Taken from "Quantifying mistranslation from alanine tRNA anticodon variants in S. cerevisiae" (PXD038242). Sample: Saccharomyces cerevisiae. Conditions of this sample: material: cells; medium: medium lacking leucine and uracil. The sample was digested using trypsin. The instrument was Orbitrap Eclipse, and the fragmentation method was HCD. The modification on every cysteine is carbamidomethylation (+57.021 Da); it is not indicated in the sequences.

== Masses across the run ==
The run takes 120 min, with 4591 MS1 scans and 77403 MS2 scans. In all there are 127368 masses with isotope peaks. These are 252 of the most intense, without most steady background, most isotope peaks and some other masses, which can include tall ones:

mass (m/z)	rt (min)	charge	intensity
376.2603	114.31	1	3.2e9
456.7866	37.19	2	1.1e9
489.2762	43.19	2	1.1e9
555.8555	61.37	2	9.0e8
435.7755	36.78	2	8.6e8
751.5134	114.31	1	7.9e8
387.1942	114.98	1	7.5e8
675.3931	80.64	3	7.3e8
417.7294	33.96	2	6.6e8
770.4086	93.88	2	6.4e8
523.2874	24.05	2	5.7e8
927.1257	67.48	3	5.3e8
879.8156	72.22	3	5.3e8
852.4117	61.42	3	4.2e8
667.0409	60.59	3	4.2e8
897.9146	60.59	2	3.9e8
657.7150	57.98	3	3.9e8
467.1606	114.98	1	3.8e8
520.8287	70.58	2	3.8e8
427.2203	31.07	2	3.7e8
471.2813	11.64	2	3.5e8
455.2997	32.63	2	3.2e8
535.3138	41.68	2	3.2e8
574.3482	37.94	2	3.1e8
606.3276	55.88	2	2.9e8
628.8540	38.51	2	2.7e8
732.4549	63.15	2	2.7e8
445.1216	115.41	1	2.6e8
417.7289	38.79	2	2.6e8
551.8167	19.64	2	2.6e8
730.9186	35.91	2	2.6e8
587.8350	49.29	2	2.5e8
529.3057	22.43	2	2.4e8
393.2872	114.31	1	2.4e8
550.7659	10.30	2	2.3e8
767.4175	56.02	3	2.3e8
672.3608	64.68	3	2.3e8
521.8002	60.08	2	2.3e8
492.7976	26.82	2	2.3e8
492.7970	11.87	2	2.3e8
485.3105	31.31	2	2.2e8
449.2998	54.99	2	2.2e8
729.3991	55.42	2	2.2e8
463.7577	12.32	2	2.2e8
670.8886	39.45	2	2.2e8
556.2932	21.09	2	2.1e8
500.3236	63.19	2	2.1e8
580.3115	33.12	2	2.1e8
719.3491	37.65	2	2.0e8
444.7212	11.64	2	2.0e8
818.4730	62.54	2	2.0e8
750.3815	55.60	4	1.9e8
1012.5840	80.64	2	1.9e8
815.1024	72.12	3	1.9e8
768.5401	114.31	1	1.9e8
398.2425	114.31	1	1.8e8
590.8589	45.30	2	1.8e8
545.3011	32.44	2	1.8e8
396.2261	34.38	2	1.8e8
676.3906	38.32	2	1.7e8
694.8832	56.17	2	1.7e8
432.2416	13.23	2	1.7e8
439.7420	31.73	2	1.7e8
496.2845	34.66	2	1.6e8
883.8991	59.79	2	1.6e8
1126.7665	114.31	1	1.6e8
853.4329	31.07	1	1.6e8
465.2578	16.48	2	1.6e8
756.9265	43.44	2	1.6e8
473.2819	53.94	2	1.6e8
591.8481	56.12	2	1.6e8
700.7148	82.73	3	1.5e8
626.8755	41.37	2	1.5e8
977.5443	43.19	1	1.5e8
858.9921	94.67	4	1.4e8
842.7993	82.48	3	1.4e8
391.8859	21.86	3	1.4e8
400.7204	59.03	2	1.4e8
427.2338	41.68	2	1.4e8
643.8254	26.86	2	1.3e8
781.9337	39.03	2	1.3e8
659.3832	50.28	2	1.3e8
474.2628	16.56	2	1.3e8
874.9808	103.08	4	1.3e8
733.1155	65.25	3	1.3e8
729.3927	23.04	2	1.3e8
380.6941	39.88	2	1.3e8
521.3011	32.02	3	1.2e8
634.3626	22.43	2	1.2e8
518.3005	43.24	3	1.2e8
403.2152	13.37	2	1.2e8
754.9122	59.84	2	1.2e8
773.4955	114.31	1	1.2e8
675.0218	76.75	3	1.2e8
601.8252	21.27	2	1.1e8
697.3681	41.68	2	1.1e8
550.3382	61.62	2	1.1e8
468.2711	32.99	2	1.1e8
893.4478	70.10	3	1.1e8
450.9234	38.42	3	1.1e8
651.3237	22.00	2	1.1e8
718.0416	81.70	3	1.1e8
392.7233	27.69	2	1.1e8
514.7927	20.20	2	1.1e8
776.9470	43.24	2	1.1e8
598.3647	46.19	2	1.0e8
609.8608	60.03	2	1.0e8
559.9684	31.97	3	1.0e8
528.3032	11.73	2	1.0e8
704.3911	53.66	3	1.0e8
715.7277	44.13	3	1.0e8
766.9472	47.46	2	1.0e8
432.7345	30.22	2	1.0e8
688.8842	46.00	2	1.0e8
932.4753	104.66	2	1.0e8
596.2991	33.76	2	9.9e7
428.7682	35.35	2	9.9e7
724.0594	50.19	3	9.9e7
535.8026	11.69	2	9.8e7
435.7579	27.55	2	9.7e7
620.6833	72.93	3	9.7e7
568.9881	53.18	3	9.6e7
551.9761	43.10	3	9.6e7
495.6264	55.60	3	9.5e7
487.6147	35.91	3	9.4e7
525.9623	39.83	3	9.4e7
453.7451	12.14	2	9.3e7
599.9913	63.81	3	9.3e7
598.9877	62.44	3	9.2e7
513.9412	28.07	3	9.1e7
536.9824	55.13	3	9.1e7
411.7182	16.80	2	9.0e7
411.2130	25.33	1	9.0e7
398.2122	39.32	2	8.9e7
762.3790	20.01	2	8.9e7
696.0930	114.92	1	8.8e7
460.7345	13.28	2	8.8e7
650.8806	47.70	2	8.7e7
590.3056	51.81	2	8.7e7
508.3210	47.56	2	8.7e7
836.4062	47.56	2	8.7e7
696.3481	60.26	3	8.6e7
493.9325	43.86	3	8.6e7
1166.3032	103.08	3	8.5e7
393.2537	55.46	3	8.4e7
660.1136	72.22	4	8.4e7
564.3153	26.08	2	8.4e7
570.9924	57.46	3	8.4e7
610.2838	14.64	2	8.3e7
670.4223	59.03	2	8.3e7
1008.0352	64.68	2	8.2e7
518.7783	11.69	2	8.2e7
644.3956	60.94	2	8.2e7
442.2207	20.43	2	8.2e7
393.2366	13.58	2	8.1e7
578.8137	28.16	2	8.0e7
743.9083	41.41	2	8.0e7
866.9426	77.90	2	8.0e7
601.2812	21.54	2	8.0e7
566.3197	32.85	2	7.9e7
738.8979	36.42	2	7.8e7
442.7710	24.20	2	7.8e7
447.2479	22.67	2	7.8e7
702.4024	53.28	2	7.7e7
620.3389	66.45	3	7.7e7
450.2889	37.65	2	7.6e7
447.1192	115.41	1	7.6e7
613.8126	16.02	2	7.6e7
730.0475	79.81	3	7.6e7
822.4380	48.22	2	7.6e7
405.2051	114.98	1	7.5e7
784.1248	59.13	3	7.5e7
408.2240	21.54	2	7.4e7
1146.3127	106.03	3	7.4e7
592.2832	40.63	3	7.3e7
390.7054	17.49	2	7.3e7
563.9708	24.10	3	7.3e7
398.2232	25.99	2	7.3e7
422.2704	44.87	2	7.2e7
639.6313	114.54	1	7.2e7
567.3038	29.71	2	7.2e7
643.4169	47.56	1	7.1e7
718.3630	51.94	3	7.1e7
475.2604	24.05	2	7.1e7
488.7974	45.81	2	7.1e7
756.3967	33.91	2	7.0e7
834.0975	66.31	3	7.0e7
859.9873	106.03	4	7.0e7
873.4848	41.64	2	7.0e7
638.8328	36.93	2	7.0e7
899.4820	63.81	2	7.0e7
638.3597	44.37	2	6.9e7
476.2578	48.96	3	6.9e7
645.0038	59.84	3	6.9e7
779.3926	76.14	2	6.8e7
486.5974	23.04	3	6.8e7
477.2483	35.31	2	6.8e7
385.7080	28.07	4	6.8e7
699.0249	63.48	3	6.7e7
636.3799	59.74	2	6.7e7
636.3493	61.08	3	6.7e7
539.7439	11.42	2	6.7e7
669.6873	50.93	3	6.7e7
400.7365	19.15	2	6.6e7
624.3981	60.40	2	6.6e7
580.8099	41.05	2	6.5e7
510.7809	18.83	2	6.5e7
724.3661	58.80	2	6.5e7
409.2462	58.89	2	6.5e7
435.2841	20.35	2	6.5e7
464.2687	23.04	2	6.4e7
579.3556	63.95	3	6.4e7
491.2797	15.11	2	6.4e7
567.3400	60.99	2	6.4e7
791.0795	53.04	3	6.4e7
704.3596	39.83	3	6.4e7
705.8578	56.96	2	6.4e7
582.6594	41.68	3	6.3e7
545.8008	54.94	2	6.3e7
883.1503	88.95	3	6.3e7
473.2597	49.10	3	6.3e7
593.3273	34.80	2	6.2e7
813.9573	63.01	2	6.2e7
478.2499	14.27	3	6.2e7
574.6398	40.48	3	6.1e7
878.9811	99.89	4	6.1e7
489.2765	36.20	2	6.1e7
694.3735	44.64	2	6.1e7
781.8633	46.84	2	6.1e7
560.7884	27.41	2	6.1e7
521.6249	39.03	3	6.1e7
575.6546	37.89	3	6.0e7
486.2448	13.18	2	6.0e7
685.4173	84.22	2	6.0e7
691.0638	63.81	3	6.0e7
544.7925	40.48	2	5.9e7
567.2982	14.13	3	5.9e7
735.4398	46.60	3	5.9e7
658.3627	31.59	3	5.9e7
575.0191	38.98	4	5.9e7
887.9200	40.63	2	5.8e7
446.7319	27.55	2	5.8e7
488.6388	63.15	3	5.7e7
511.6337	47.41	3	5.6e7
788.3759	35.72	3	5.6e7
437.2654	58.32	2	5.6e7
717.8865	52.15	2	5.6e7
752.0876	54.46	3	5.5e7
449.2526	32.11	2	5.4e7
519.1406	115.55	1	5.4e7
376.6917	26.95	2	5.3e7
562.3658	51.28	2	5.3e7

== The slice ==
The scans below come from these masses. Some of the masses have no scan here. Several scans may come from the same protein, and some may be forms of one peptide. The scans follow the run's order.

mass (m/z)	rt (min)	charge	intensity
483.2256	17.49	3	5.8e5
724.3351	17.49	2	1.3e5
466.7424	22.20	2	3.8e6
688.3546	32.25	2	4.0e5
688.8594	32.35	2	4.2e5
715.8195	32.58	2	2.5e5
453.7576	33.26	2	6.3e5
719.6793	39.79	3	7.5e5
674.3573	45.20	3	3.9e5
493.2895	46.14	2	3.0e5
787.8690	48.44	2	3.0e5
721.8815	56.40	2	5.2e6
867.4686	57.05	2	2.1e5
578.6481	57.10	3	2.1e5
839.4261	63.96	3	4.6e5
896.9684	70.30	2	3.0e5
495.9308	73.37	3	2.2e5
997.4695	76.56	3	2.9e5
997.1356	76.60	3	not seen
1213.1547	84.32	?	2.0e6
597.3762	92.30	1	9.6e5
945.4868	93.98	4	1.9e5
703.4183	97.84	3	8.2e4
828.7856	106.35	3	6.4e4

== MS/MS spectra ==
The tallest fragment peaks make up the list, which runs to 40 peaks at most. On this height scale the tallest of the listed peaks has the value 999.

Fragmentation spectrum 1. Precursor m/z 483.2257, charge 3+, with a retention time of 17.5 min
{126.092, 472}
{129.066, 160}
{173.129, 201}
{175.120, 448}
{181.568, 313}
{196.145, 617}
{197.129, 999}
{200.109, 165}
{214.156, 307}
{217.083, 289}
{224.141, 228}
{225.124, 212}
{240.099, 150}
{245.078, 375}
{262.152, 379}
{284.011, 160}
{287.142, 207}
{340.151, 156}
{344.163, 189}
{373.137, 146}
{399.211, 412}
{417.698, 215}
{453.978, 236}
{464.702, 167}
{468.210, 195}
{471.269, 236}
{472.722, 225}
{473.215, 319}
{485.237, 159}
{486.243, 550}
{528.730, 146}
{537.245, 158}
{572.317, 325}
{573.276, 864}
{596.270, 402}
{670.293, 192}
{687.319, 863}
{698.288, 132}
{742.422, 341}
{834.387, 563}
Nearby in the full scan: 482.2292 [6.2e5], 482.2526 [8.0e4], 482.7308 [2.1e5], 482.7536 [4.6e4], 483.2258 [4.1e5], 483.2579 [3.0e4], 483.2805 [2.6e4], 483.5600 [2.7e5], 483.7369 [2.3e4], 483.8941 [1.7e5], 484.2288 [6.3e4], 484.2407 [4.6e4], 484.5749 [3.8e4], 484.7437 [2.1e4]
Ion assignments: 175.120 [y1], 262.152 [y2], 399.211 [y3], 200.109 [y3²⁺], 486.243 [y4], 573.276 [y5], 287.142 [y5²⁺], 687.319 [y6], 344.163 [y6²⁺], 834.387 [y7], 417.698 [y7²⁺], 670.293 [y6-NH3], 472.722 [y8-H2O²⁺], 473.215 [y8-NH3²⁺], 537.245 [y9-H2O²⁺], 224.141 [b2-H2O], 225.124 [b2-NH3], 340.151 [b3-NH3], 468.210 [b4-H2O], 596.270 [b5-H2O], 214.156 [a2], 217.083 [int. DE-CO], 245.078 [int. DE], 373.137 [int. DEQ]
Best candidate: QLDEQFNSSHSR
Posterior probability: 99%
Next best: none close
From: Ubiquitin-binding protein CUE5 (CUE5, Q08412)

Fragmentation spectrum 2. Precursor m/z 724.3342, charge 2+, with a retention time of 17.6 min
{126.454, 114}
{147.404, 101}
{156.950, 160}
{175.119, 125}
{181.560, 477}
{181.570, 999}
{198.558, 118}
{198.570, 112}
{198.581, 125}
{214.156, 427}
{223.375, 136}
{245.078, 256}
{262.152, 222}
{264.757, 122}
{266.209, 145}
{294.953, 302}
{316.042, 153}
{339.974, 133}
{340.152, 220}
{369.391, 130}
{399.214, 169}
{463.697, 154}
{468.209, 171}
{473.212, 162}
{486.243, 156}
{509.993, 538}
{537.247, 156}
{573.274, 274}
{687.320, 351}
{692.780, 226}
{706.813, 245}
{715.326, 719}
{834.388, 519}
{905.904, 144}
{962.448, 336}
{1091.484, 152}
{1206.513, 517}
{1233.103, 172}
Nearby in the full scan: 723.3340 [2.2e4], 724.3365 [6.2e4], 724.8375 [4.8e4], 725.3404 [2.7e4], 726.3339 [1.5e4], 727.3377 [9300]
The same neutral mass as scan 1, at another charge and at about the same time. Shared peaks include scan 1's y1, y2, y3, y4, y5, y6 and y7.
Ion assignments: 175.119 [y1], 262.152 [y2], 399.214 [y3], 486.243 [y4], 573.274 [y5], 687.320 [y6], 834.388 [y7], 962.448 [y8], 1091.484 [y9], 1206.513 [y10], 473.212 [y8-NH3²⁺], 537.247 [y9-H2O²⁺], 340.152 [b3-NH3], 468.209 [b4-H2O], 214.156 [a2], 715.326 [prec-H2O²⁺], 245.078 [int. DE]
Best candidate: QLDEQFNSSHSR
Posterior probability: 99%
Next best: none close
From: Ubiquitin-binding protein CUE5 (CUE5, Q08412)

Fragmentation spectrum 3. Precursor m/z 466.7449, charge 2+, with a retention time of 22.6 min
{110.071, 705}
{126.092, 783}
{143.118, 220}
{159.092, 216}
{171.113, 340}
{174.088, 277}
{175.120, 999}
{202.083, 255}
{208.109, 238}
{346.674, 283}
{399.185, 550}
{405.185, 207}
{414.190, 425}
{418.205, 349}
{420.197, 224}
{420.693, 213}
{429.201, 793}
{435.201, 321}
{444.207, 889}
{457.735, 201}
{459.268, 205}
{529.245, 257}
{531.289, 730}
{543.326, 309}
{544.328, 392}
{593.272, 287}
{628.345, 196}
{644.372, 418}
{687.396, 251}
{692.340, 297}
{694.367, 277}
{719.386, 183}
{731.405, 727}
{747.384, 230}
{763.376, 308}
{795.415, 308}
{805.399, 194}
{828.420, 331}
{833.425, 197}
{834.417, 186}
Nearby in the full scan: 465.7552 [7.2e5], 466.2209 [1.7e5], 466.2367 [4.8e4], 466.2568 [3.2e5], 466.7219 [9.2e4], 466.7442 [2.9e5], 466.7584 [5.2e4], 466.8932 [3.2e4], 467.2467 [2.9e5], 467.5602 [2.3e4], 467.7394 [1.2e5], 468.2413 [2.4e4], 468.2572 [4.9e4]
Ion assignments: 175.120 [y1], 418.205 [y3], 531.289 [y4], 644.372 [y5], 731.405 [y6], 202.083 [b2], 174.088 [a2], 457.735 [prec-H2O²⁺]
Best candidate: NSSLLNER
Posterior probability: 99%
Next best: none close
From: Serine/threonine-protein kinase PSK1 (PSK1, P31374)

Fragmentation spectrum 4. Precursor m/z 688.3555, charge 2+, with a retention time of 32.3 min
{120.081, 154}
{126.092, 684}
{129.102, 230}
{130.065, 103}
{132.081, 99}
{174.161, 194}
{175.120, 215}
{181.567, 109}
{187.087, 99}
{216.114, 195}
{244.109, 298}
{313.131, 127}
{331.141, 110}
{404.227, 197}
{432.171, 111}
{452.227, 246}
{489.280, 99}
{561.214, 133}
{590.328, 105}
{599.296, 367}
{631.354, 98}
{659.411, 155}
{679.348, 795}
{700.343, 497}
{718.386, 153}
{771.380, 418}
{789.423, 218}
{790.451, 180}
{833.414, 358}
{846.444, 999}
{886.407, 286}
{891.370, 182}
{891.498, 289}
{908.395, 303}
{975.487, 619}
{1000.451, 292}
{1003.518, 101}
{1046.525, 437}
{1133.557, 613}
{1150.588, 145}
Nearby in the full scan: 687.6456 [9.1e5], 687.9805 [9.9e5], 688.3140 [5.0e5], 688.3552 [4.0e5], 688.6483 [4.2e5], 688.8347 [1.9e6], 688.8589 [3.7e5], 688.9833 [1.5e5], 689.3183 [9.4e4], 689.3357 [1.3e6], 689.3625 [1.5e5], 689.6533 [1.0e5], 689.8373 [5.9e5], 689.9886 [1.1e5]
Ion assignments: 175.120 [y1], 489.280 [y4], 590.328 [y5], 718.386 [y6], 833.414 [y7], 1003.518 [y8], 1150.588 [y9], 1133.557 [y9-NH3], 679.348 [prec-H2O²⁺], 432.171 [int. DQTS], 120.081 [immonium F], 126.092 [immonium K(ac)-NH3]
Best candidate: QPFK(+42.01)DQTSNLR
Posterior probability: 99%
Next best: none close
From: Serine/threonine-protein kinase PSK1 (PSK1, P31374)

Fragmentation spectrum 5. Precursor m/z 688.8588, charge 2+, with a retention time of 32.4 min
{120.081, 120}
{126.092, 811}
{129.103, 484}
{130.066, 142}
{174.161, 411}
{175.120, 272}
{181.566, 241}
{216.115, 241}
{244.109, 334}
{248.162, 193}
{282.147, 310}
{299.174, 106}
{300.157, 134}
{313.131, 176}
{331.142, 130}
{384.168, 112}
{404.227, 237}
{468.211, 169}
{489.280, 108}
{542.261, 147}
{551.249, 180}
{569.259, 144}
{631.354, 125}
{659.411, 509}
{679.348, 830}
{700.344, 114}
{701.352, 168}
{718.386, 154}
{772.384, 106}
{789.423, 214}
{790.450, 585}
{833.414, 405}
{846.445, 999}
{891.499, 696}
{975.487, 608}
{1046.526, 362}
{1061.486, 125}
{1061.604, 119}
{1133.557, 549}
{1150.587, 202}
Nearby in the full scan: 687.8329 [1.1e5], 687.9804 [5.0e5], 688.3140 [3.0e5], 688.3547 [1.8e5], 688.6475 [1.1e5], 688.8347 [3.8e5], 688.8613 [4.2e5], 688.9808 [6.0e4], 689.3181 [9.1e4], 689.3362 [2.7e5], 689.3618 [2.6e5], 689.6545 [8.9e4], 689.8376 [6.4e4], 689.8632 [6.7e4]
Ion assignments: 175.120 [y1], 489.280 [y4], 718.386 [y6], 833.414 [y7], 1150.587 [y9], 1133.557 [y9-NH3], 679.348 [prec-H2O²⁺], 120.081 [immonium F], 126.092 [immonium K(ac)-NH3]
Best candidate: QPFK(+42.01)DQTSNLR isolated at M+1
Posterior probability: 99%
Next best: none close
From: Serine/threonine-protein kinase PSK1 (PSK1, P31374)

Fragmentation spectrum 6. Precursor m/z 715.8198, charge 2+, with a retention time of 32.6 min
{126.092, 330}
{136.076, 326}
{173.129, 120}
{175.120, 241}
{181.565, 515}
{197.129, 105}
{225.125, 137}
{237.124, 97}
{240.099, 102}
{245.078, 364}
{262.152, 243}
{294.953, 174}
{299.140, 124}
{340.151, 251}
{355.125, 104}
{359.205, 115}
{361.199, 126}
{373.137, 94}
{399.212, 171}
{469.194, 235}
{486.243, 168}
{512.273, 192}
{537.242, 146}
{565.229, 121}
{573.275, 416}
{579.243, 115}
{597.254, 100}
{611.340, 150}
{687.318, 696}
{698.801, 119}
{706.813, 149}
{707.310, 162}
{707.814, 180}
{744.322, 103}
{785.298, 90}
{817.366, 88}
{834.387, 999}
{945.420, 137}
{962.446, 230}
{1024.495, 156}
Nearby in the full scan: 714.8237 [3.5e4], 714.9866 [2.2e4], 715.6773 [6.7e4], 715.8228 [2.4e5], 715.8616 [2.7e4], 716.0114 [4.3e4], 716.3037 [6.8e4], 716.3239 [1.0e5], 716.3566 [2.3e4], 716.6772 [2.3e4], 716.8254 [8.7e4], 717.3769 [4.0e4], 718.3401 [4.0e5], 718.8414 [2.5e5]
Against scan 2, this peptide measures about 17.03 Da lighter. Shared peaks include scan 2's y1, y2, y3, y4, y5, y6, y7 and y8.
Ion assignments: 175.120 [y1], 262.152 [y2], 399.212 [y3], 486.243 [y4], 573.275 [y5], 687.318 [y6], 834.387 [y7], 962.446 [y8], 225.125 [b2], 340.151 [b3], 469.194 [b4], 597.254 [b5], 744.322 [b6], 817.366 [y7-NH3], 945.420 [y8-NH3], 537.242 [y9-H2O²⁺], 579.243 [b5-H2O], 197.129 [a2], 706.813 [prec-H2O²⁺], 707.310 [prec-NH3²⁺], 245.078 [int. DE], 355.125 [int. DEQ-H2O], 373.137 [int. DEQ], 707.814 [prec-NH3²⁺ iso1]
Best candidate: (-17.03)-QLDEQFNSSHSR
Posterior probability: 99%
Next best: none close
From: Ubiquitin-binding protein CUE5 (CUE5, Q08412)

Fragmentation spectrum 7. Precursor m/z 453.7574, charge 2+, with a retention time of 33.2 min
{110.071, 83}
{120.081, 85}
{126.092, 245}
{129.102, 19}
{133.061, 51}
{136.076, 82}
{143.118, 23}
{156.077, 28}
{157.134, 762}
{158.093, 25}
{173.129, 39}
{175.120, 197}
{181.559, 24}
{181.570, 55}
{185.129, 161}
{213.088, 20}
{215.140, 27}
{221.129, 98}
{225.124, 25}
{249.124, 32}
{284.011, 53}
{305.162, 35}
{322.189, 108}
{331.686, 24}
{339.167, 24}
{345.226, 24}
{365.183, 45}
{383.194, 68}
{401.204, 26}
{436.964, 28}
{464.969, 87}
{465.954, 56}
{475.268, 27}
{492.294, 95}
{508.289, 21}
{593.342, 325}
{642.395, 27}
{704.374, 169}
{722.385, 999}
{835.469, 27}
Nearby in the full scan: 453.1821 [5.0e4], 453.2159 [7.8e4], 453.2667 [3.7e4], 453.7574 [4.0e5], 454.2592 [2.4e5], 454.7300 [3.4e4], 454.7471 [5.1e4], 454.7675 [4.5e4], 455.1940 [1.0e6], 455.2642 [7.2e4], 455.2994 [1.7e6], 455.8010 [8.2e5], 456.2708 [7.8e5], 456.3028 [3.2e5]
Ion assignments: 175.120 [y1], 322.189 [y2], 492.294 [y3], 593.342 [y4], 722.385 [y5], 835.469 [y6], 185.129 [b2], 158.093 [y1-NH3], 305.162 [y2-NH3], 475.268 [y3-NH3], 704.374 [y5-H2O], 157.134 [a2], 383.194 [int. ETK(+42.01)-H2O], 401.204 [int. ETK(+42.01)], 120.081 [immonium F], 126.092 [immonium K(ac)-NH3], 143.118 [immonium K(ac)]
Best candidate: AIETK(+42.01)FR
Posterior probability: 99%
Next best: none close
From: Dolichyl-phosphate-mannose--protein mannosyltransferase 5 (PMT5, P52867)

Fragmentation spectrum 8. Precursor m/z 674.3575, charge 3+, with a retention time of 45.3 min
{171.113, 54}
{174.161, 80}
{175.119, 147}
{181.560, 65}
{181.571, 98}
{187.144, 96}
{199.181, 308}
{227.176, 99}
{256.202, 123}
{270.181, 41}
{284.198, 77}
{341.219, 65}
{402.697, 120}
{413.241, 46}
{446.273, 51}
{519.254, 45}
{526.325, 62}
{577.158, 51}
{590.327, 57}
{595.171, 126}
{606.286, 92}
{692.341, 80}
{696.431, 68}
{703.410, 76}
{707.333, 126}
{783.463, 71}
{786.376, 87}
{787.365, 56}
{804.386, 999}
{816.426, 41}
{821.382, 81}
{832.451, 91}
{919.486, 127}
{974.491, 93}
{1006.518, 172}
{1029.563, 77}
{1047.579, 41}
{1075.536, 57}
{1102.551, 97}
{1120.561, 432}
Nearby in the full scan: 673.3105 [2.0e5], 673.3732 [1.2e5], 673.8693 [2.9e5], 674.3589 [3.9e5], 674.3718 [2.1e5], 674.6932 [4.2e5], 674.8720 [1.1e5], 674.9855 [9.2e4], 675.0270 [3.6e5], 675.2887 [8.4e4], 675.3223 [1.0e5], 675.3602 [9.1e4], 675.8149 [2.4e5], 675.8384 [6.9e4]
Ion assignments: 175.119 [y1], 519.254 [y4], 606.286 [y5], 707.333 [y6], 804.386 [y7], 402.697 [y7²⁺], 974.491 [y8], 1075.536 [y9], 284.198 [b2], 526.325 [b4], 696.431 [b5], 783.463 [b6], 1047.579 [b8], 786.376 [y7-H2O], 787.365 [y7-NH3], 1029.563 [b8-H2O], 256.202 [a2], 199.181 [int. IL-CO], 227.176 [int. IL], 413.241 [int. LEK(+42.01)]
Best candidate: K(+42.01)ILEK(+42.01)SYTK(+42.01)PTSTENR
Posterior probability: 80%
Next best: (+42.01)-KILEK(+42.01)SYTK(+42.01)PTSTENR (5%); none of these (15%)
These differ only in where the modification sits.
From: Serine/threonine-protein kinase PSK1 (PSK1, P31374)

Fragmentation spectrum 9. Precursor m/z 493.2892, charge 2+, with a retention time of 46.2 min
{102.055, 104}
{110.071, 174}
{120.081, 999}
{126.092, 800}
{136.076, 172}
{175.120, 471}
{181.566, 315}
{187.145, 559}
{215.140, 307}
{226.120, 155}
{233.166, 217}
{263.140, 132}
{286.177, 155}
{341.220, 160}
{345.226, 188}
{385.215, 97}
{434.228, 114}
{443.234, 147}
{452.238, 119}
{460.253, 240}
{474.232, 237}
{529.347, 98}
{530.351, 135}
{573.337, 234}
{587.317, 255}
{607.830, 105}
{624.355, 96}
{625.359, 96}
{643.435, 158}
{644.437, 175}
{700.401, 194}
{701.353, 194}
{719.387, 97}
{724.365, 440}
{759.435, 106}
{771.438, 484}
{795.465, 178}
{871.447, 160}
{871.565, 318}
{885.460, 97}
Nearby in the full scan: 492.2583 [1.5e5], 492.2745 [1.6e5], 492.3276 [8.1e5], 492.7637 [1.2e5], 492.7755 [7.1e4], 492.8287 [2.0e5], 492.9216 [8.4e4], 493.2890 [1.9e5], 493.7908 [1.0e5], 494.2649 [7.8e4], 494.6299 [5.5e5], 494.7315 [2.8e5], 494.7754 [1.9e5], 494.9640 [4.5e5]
Ion assignments: 175.120 [y1], 474.232 [y4], 587.317 [y5], 700.401 [y6], 771.438 [y7], 215.140 [b2], 286.177 [b3], 187.145 [a2]
Best candidate: TLALISPDR
Posterior probability: 99%
Next best: none close
From: Pre-mRNA-processing factor 31 (PRP31, P49704)

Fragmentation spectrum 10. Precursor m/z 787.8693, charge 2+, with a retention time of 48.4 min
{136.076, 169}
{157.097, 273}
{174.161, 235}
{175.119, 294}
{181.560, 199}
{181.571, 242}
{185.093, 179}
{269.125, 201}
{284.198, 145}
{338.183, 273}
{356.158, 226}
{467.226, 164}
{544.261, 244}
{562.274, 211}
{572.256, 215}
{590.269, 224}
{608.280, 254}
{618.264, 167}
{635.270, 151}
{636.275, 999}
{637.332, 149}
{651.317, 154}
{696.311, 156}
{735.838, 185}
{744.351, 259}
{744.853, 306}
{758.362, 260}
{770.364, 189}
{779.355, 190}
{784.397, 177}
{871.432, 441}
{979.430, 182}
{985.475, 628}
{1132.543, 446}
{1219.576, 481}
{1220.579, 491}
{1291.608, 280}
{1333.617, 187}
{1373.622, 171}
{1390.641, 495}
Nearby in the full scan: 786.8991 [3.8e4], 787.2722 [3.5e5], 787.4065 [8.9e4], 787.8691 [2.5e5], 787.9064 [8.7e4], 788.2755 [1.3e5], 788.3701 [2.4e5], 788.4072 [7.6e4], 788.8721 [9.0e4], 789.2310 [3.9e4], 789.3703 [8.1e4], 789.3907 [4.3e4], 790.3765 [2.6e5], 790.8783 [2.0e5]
Ion assignments: 175.119 [y1], 338.183 [y2], 467.226 [y3], 637.332 [y4], 784.397 [y5], 871.432 [y6], 985.475 [y7], 1132.543 [y8], 1219.576 [y9], 1333.617 [y10], 1390.641 [y11], 744.351 [y12²⁺], 185.093 [b2], 356.158 [b4], 1373.622 [y11-NH3], 735.838 [y12-NH3²⁺], 157.097 [a2], 779.355 [prec-NH3²⁺], 269.125 [int. PGN], 136.076 [immonium Y], 744.853 [y12²⁺ iso1], 1220.579 [y9 iso1]
Best candidate: SPGNSFNSFK(+42.01)EYR
Posterior probability: 99%
Next best: none close
From: Uncharacterized protein YJL133C-A (YJL133C-A, Q3E7A3)

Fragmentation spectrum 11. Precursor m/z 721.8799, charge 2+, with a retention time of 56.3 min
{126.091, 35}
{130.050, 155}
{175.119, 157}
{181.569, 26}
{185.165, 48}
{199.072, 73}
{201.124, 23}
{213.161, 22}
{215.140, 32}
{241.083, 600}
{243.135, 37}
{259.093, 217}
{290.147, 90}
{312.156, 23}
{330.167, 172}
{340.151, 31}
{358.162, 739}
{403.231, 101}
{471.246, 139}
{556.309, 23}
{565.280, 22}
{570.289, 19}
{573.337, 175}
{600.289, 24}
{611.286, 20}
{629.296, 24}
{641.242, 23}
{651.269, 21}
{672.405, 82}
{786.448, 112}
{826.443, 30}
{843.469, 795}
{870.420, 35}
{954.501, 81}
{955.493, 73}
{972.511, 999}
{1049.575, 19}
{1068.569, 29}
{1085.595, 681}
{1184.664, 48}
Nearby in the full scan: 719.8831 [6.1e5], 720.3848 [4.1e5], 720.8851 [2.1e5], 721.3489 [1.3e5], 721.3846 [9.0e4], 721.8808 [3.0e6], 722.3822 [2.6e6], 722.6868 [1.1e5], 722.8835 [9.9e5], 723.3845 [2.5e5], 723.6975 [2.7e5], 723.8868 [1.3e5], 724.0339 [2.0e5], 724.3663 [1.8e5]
Ion assignments: 175.119 [y1], 290.147 [y2], 403.231 [y3], 573.337 [y4], 672.405 [y5], 786.448 [y6], 843.469 [y7], 972.511 [y8], 1085.595 [y9], 1184.664 [y10], 130.050 [b1], 259.093 [b2], 358.162 [b3], 471.246 [b4], 600.289 [b5], 870.420 [b8], 556.309 [y4-NH3], 826.443 [y7-NH3], 954.501 [y8-H2O], 955.493 [y8-NH3], 1068.569 [y9-NH3], 241.083 [b2-H2O], 340.151 [b3-H2O], 330.167 [a3], 185.165 [int. VI-CO], 213.161 [int. VI], 215.140 [int. IE-CO], 243.135 [int. IE], 126.091 [immonium K(ac)-NH3]
Best candidate: (+42.01)-SEVIEGNVK(+42.01)IDR
Posterior probability: 99%
Next best: none close
From: FK506-binding protein 1 (FPR1, P20081)

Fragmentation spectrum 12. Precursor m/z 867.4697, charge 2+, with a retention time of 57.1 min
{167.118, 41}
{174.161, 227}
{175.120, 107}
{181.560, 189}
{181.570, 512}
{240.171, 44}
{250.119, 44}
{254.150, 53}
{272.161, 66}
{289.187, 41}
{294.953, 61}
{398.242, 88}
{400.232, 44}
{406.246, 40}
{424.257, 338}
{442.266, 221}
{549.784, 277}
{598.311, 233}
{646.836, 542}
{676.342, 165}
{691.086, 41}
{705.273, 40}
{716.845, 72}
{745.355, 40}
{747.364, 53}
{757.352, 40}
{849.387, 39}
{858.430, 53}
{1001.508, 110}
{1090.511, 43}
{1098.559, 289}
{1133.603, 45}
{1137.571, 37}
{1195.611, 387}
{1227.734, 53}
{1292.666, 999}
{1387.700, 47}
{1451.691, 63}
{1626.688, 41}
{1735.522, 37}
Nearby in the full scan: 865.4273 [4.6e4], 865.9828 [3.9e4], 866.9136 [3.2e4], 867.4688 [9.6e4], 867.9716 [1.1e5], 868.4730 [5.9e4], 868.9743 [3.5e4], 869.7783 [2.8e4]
Ion assignments: 175.120 [y1], 400.232 [y3], 676.342 [y5], 1001.508 [y8], 1098.559 [y9], 549.784 [y9²⁺], 1195.611 [y10], 598.311 [y10²⁺], 1292.666 [y11], 646.836 [y11²⁺], 272.161 [b2], 442.266 [b3], 254.150 [b2-H2O], 424.257 [b3-H2O]
Best candidate: K(+42.01)TK(+42.01)PPPPLDFEQPR
Posterior probability: 90%
Next best: none close
From: Serine/threonine-protein kinase PSK1 (PSK1, P31374)

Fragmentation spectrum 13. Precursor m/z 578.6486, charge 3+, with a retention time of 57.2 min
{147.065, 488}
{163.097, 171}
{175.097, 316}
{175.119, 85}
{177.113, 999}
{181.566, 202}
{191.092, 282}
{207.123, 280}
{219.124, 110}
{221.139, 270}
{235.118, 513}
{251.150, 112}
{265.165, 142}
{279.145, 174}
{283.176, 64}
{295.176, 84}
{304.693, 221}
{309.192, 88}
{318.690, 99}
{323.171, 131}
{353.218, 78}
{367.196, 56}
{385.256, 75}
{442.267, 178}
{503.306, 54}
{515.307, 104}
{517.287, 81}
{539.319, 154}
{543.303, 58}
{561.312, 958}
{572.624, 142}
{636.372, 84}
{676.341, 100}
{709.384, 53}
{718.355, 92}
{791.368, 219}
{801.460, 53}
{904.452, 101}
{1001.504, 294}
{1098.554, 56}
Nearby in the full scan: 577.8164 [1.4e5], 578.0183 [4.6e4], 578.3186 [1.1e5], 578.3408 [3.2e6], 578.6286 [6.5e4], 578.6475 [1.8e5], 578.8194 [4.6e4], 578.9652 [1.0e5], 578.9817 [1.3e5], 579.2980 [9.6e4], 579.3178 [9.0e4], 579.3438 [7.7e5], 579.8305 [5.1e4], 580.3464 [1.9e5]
Same neutral mass as scan 12, at another charge and at about the same time. Shared peaks include that scan's b3, y1, y5, y8 and y9.
Ion assignments: 175.119 [y1], 676.341 [y5], 791.368 [y6], 904.452 [y7], 1001.504 [y8], 1098.554 [y9], 442.267 [b3], 539.319 [b4], 636.372 [b5], 318.690 [b5²⁺]
Best candidate: K(+42.01)TK(+42.01)PPPPLDFEQPR
Posterior probability: 80%
Next best: (+42.01)-K(+42.01)TKPPPPLDFEQPR (5%); none of these (15%)
These differ only in where the modification sits.
From: Serine/threonine-protein kinase PSK1 (PSK1, P31374)

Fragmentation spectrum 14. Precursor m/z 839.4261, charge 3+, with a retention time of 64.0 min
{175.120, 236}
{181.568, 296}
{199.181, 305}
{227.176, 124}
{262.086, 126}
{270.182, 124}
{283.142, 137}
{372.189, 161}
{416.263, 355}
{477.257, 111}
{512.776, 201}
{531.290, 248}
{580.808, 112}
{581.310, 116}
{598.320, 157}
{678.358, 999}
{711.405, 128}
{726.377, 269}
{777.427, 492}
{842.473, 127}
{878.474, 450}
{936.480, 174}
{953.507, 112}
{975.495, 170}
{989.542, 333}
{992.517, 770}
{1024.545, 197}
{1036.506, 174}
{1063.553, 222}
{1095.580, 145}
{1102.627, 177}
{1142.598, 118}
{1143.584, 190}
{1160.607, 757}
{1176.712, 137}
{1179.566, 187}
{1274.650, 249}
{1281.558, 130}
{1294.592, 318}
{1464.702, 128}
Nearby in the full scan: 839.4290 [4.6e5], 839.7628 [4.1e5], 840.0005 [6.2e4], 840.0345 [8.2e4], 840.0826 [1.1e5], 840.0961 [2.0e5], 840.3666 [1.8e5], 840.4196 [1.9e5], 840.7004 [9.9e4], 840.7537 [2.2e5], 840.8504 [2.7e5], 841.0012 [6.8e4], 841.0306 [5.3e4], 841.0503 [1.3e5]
Ion assignments: none
Best candidate: not identified

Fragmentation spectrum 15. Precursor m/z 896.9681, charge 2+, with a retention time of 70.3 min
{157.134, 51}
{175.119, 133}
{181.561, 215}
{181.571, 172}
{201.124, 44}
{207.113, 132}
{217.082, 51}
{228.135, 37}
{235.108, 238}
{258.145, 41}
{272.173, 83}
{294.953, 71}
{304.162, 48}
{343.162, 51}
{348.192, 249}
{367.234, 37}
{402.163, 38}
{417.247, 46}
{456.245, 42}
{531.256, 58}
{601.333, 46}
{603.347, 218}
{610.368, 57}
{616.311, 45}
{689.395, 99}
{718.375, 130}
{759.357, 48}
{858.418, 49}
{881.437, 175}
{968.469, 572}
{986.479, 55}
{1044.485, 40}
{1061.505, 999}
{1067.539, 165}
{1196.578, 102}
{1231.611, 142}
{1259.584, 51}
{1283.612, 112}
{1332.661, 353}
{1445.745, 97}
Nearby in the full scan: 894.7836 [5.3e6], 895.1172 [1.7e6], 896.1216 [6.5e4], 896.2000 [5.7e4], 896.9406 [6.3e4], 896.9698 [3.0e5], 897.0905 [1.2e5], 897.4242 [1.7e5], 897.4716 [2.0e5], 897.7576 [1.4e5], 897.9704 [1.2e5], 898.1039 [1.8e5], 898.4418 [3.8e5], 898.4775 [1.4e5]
Ion assignments: 175.119 [y1], 689.395 [y6], 1061.505 [y9], 531.256 [y9²⁺], 1231.611 [y10], 616.311 [y10²⁺], 1332.661 [y11], 1445.745 [y12], 235.108 [b2], 348.192 [b3], 1044.485 [y9-NH3], 207.113 [a2], 201.124 [int. LS], 228.135 [int. NL], 343.162 [int. DNL]
Best candidate: SFLITK(+42.01)PCDNLSSLR
Posterior probability: 99%
Next best: none close
From: Dolichyl-phosphate-mannose--protein mannosyltransferase 5 (PMT5, P52867)

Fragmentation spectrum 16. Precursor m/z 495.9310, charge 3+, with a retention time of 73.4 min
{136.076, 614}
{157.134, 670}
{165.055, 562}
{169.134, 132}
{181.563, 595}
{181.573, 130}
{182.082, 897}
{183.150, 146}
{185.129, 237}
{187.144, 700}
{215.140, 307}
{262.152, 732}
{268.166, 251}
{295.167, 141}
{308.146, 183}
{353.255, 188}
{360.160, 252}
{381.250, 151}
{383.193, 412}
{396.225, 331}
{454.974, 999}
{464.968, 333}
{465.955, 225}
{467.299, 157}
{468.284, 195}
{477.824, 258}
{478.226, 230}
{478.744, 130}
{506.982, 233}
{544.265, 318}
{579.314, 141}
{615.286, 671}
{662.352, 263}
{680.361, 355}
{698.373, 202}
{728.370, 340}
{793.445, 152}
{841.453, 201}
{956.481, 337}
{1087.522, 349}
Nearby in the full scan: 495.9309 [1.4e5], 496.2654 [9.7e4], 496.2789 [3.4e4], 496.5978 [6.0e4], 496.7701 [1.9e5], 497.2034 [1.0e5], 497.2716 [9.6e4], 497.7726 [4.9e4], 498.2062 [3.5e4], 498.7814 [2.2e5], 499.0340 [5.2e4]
Ion assignments: 262.152 [y2], 478.226 [y4], 615.286 [y5], 308.146 [y5²⁺], 728.370 [y6], 841.453 [y7], 956.481 [y8], 478.744 [y8²⁺], 1087.522 [y9], 544.265 [y9²⁺], 185.129 [b2], 268.166 [b3-H2O], 381.250 [b4-H2O], 157.134 [a2], 360.160 [int. LMD]
Best candidate: ALTLMDLIHTDSR
Posterior probability: 99%
Next best: none close
From: Serine/threonine-protein kinase PSK1 (PSK1, P31374)

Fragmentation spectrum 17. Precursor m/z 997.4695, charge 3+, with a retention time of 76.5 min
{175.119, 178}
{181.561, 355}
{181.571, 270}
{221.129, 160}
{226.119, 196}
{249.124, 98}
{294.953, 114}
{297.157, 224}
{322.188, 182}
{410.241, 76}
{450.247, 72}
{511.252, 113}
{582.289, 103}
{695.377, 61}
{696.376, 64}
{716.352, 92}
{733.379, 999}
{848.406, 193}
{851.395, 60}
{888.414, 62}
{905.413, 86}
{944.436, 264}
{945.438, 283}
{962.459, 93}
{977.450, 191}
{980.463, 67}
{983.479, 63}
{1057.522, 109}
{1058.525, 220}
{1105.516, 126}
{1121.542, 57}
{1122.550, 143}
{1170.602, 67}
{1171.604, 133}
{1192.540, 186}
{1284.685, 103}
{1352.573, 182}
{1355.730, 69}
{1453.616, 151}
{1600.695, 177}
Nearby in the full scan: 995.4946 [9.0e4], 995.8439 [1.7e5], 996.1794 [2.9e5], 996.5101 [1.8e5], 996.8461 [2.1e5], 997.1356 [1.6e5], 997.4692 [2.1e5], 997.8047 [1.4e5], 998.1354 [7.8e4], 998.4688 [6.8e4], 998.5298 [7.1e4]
Ion assignments: 175.119 [y1], 322.188 [y2], 450.247 [y3], 733.379 [y5], 848.406 [y6], 977.450 [y7], 1105.516 [y8], 1192.540 [y9], 1352.573 [y10], 1453.616 [y11], 1600.695 [y12], 249.124 [b2], 980.463 [b9], 716.352 [y5-NH3], 962.459 [b9-H2O], 221.129 [a2], 226.119 [int. PQ], 297.157 [int. APQ], 410.241 [int. PQAI]
Best candidate: TFTSTK(+42.01)NSAPQAIFTCSQEDPWQFR isolated at M+1
Posterior probability: 99%
Next best: none close
From: Serine/threonine-protein kinase PSK1 (PSK1, P31374)

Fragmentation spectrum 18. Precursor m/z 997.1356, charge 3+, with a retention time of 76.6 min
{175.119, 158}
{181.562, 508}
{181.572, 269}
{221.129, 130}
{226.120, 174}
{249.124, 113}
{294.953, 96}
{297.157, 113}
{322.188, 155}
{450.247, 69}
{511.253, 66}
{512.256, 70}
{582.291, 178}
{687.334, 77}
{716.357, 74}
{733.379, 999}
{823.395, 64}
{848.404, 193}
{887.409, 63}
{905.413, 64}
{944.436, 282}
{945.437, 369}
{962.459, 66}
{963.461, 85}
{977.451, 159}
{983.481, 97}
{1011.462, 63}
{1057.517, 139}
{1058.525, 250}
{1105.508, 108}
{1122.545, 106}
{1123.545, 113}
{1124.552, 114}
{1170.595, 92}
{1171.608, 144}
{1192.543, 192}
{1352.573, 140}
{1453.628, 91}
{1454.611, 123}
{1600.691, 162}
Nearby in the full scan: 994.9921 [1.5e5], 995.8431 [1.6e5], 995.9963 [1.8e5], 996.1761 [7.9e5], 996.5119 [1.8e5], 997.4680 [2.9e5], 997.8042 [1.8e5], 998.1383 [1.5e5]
Ion assignments: 175.119 [y1], 322.188 [y2], 450.247 [y3], 733.379 [y5], 848.404 [y6], 977.451 [y7], 1105.508 [y8], 1192.543 [y9], 1352.573 [y10], 1453.628 [y11], 1600.691 [y12], 249.124 [b2], 716.357 [y5-NH3], 962.459 [b9-H2O], 221.129 [a2], 226.120 [int. PQ], 297.157 [int. APQ]
Best candidate: TFTSTK(+42.01)NSAPQAIFTCSQEDPWQFR
Posterior probability: 99%
Next best: none close
From: Serine/threonine-protein kinase PSK1 (PSK1, P31374)

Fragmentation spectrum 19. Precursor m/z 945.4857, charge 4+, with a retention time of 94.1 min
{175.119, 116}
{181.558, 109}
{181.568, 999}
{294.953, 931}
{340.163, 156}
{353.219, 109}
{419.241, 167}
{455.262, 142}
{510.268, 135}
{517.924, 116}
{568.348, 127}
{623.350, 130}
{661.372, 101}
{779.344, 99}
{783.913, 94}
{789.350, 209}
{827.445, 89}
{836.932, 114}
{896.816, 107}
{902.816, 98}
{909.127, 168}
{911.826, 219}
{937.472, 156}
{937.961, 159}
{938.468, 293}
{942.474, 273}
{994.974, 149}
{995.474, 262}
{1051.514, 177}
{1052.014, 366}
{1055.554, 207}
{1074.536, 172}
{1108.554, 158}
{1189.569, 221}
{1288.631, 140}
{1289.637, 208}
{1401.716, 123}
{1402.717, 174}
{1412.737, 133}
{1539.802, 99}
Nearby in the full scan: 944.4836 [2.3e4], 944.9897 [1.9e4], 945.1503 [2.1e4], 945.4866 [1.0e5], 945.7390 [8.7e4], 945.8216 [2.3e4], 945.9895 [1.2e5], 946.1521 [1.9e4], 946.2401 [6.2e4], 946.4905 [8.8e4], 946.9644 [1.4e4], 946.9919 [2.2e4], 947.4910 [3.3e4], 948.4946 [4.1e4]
Ion assignments: none
Best candidate: no peptide assigned

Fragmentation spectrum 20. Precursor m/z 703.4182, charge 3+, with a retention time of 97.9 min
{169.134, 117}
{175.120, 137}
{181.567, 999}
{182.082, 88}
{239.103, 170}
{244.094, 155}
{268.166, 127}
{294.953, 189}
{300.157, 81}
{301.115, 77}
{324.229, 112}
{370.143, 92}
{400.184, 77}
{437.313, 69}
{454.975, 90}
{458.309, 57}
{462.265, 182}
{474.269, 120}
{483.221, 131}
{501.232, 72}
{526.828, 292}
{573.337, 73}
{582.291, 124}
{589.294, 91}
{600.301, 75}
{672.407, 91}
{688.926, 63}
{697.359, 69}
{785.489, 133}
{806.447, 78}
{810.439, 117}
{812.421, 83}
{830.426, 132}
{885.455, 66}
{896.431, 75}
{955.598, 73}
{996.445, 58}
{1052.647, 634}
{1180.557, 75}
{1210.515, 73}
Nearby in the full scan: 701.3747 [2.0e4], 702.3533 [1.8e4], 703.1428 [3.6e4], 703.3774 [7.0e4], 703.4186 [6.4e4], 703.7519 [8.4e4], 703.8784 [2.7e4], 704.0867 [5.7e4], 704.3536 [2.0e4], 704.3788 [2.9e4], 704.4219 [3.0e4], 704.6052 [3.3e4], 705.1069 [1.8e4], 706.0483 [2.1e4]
Ion assignments: 175.120 [y1], 458.309 [y3], 573.337 [y4], 672.407 [y5], 785.489 [y6], 955.598 [y7], 1052.647 [y8], 526.828 [y8²⁺], 830.426 [b8], 812.421 [b8-H2O], 324.229 [int. ILP]
Best candidate: LSLSETAQILPK(+42.01)IVDLK(+42.01)R
Posterior probability: 40%
Next best: none of these (60%)
From: Pre-mRNA-processing factor 31 (PRP31, P49704), if the peptide is right

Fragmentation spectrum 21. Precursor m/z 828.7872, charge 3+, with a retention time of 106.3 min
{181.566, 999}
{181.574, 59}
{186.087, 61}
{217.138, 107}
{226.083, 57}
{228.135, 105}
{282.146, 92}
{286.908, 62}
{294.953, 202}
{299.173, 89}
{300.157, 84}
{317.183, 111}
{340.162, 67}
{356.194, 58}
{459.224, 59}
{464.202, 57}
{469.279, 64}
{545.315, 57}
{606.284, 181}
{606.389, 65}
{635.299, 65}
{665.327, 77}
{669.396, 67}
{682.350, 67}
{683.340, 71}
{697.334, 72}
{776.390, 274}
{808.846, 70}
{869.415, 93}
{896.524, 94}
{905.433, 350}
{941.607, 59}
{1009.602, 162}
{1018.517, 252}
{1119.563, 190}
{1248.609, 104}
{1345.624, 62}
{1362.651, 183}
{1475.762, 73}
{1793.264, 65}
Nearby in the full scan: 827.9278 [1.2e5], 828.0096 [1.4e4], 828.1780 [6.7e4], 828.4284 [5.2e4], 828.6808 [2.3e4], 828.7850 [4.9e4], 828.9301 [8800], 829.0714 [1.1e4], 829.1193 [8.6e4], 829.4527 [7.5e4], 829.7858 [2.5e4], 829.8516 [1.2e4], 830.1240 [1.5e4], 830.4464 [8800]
Ion assignments: 606.284 [y5], 776.390 [y6], 905.433 [y7], 1018.517 [y8], 1119.563 [y9], 1248.609 [y10], 1362.651 [y11], 186.087 [b2], 299.173 [b3], 469.279 [b4], 669.396 [b6], 896.524 [b8], 1009.602 [b9], 1345.624 [y11-NH3], 282.146 [b3-NH3], 228.135 [int. NL], 300.157 [int. EK(+42.01)]
Best candidate: ANLK(+42.01)SLLNLLNETLEK(+42.01)NTSER
Posterior probability: 90%
Next best: none close
From: Serine/threonine-protein kinase PSK1 (PSK1, P31374)

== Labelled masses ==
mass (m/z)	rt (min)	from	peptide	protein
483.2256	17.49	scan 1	QLDEQFNSSHSR	CUE5
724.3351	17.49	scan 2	QLDEQFNSSHSR	CUE5
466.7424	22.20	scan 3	NSSLLNER	PSK1
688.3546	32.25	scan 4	QPFK(+42.01)DQTSNLR	PSK1
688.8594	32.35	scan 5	QPFK(+42.01)DQTSNLR isolated at M+1	PSK1
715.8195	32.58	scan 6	(-17.03)-QLDEQFNSSHSR	CUE5
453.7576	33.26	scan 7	AIETK(+42.01)FR	PMT5
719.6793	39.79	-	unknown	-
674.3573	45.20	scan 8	K(+42.01)ILEK(+42.01)SYTK(+42.01)PTSTENR (site uncertain)	PSK1
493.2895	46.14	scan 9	TLALISPDR	PRP31
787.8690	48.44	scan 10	SPGNSFNSFK(+42.01)EYR	YJL133C-A
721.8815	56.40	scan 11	(+42.01)-SEVIEGNVK(+42.01)IDR	FPR1
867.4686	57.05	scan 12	K(+42.01)TK(+42.01)PPPPLDFEQPR	PSK1
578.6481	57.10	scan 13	K(+42.01)TK(+42.01)PPPPLDFEQPR (site uncertain)	PSK1
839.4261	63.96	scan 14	unknown	-
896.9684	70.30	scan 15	SFLITK(+42.01)PCDNLSSLR	PMT5
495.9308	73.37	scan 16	ALTLMDLIHTDSR	PSK1
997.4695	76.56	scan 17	TFTSTK(+42.01)NSAPQAIFTCSQEDPWQFR isolated at M+1	PSK1
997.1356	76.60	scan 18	TFTSTK(+42.01)NSAPQAIFTCSQEDPWQFR	PSK1
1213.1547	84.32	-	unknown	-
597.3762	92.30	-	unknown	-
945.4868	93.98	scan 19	unknown	-
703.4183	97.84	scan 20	LSLSETAQILPK(+42.01)IVDLK(+42.01)R (only a guess)	PRP31, if the peptide is right
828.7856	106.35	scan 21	ANLK(+42.01)SLLNLLNETLEK(+42.01)NTSER	PSK1

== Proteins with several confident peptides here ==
- Scans 3, 4, 5, 8, 12, 13, 16, 17, 18 and 21: 7 peptides of Serine/threonine-protein kinase PSK1 (PSK1, P31374). These scans cover residues 85-98, 294-312, 336-356, 451-475, 494-506 and 621-636 of its 1356 residues.
- Scans 7 and 15: 2 peptides of Dolichyl-phosphate-mannose--protein mannosyltransferase 5 (PMT5, P52867). These scans cover residues 24-38 and 459-465 of its 743 residues.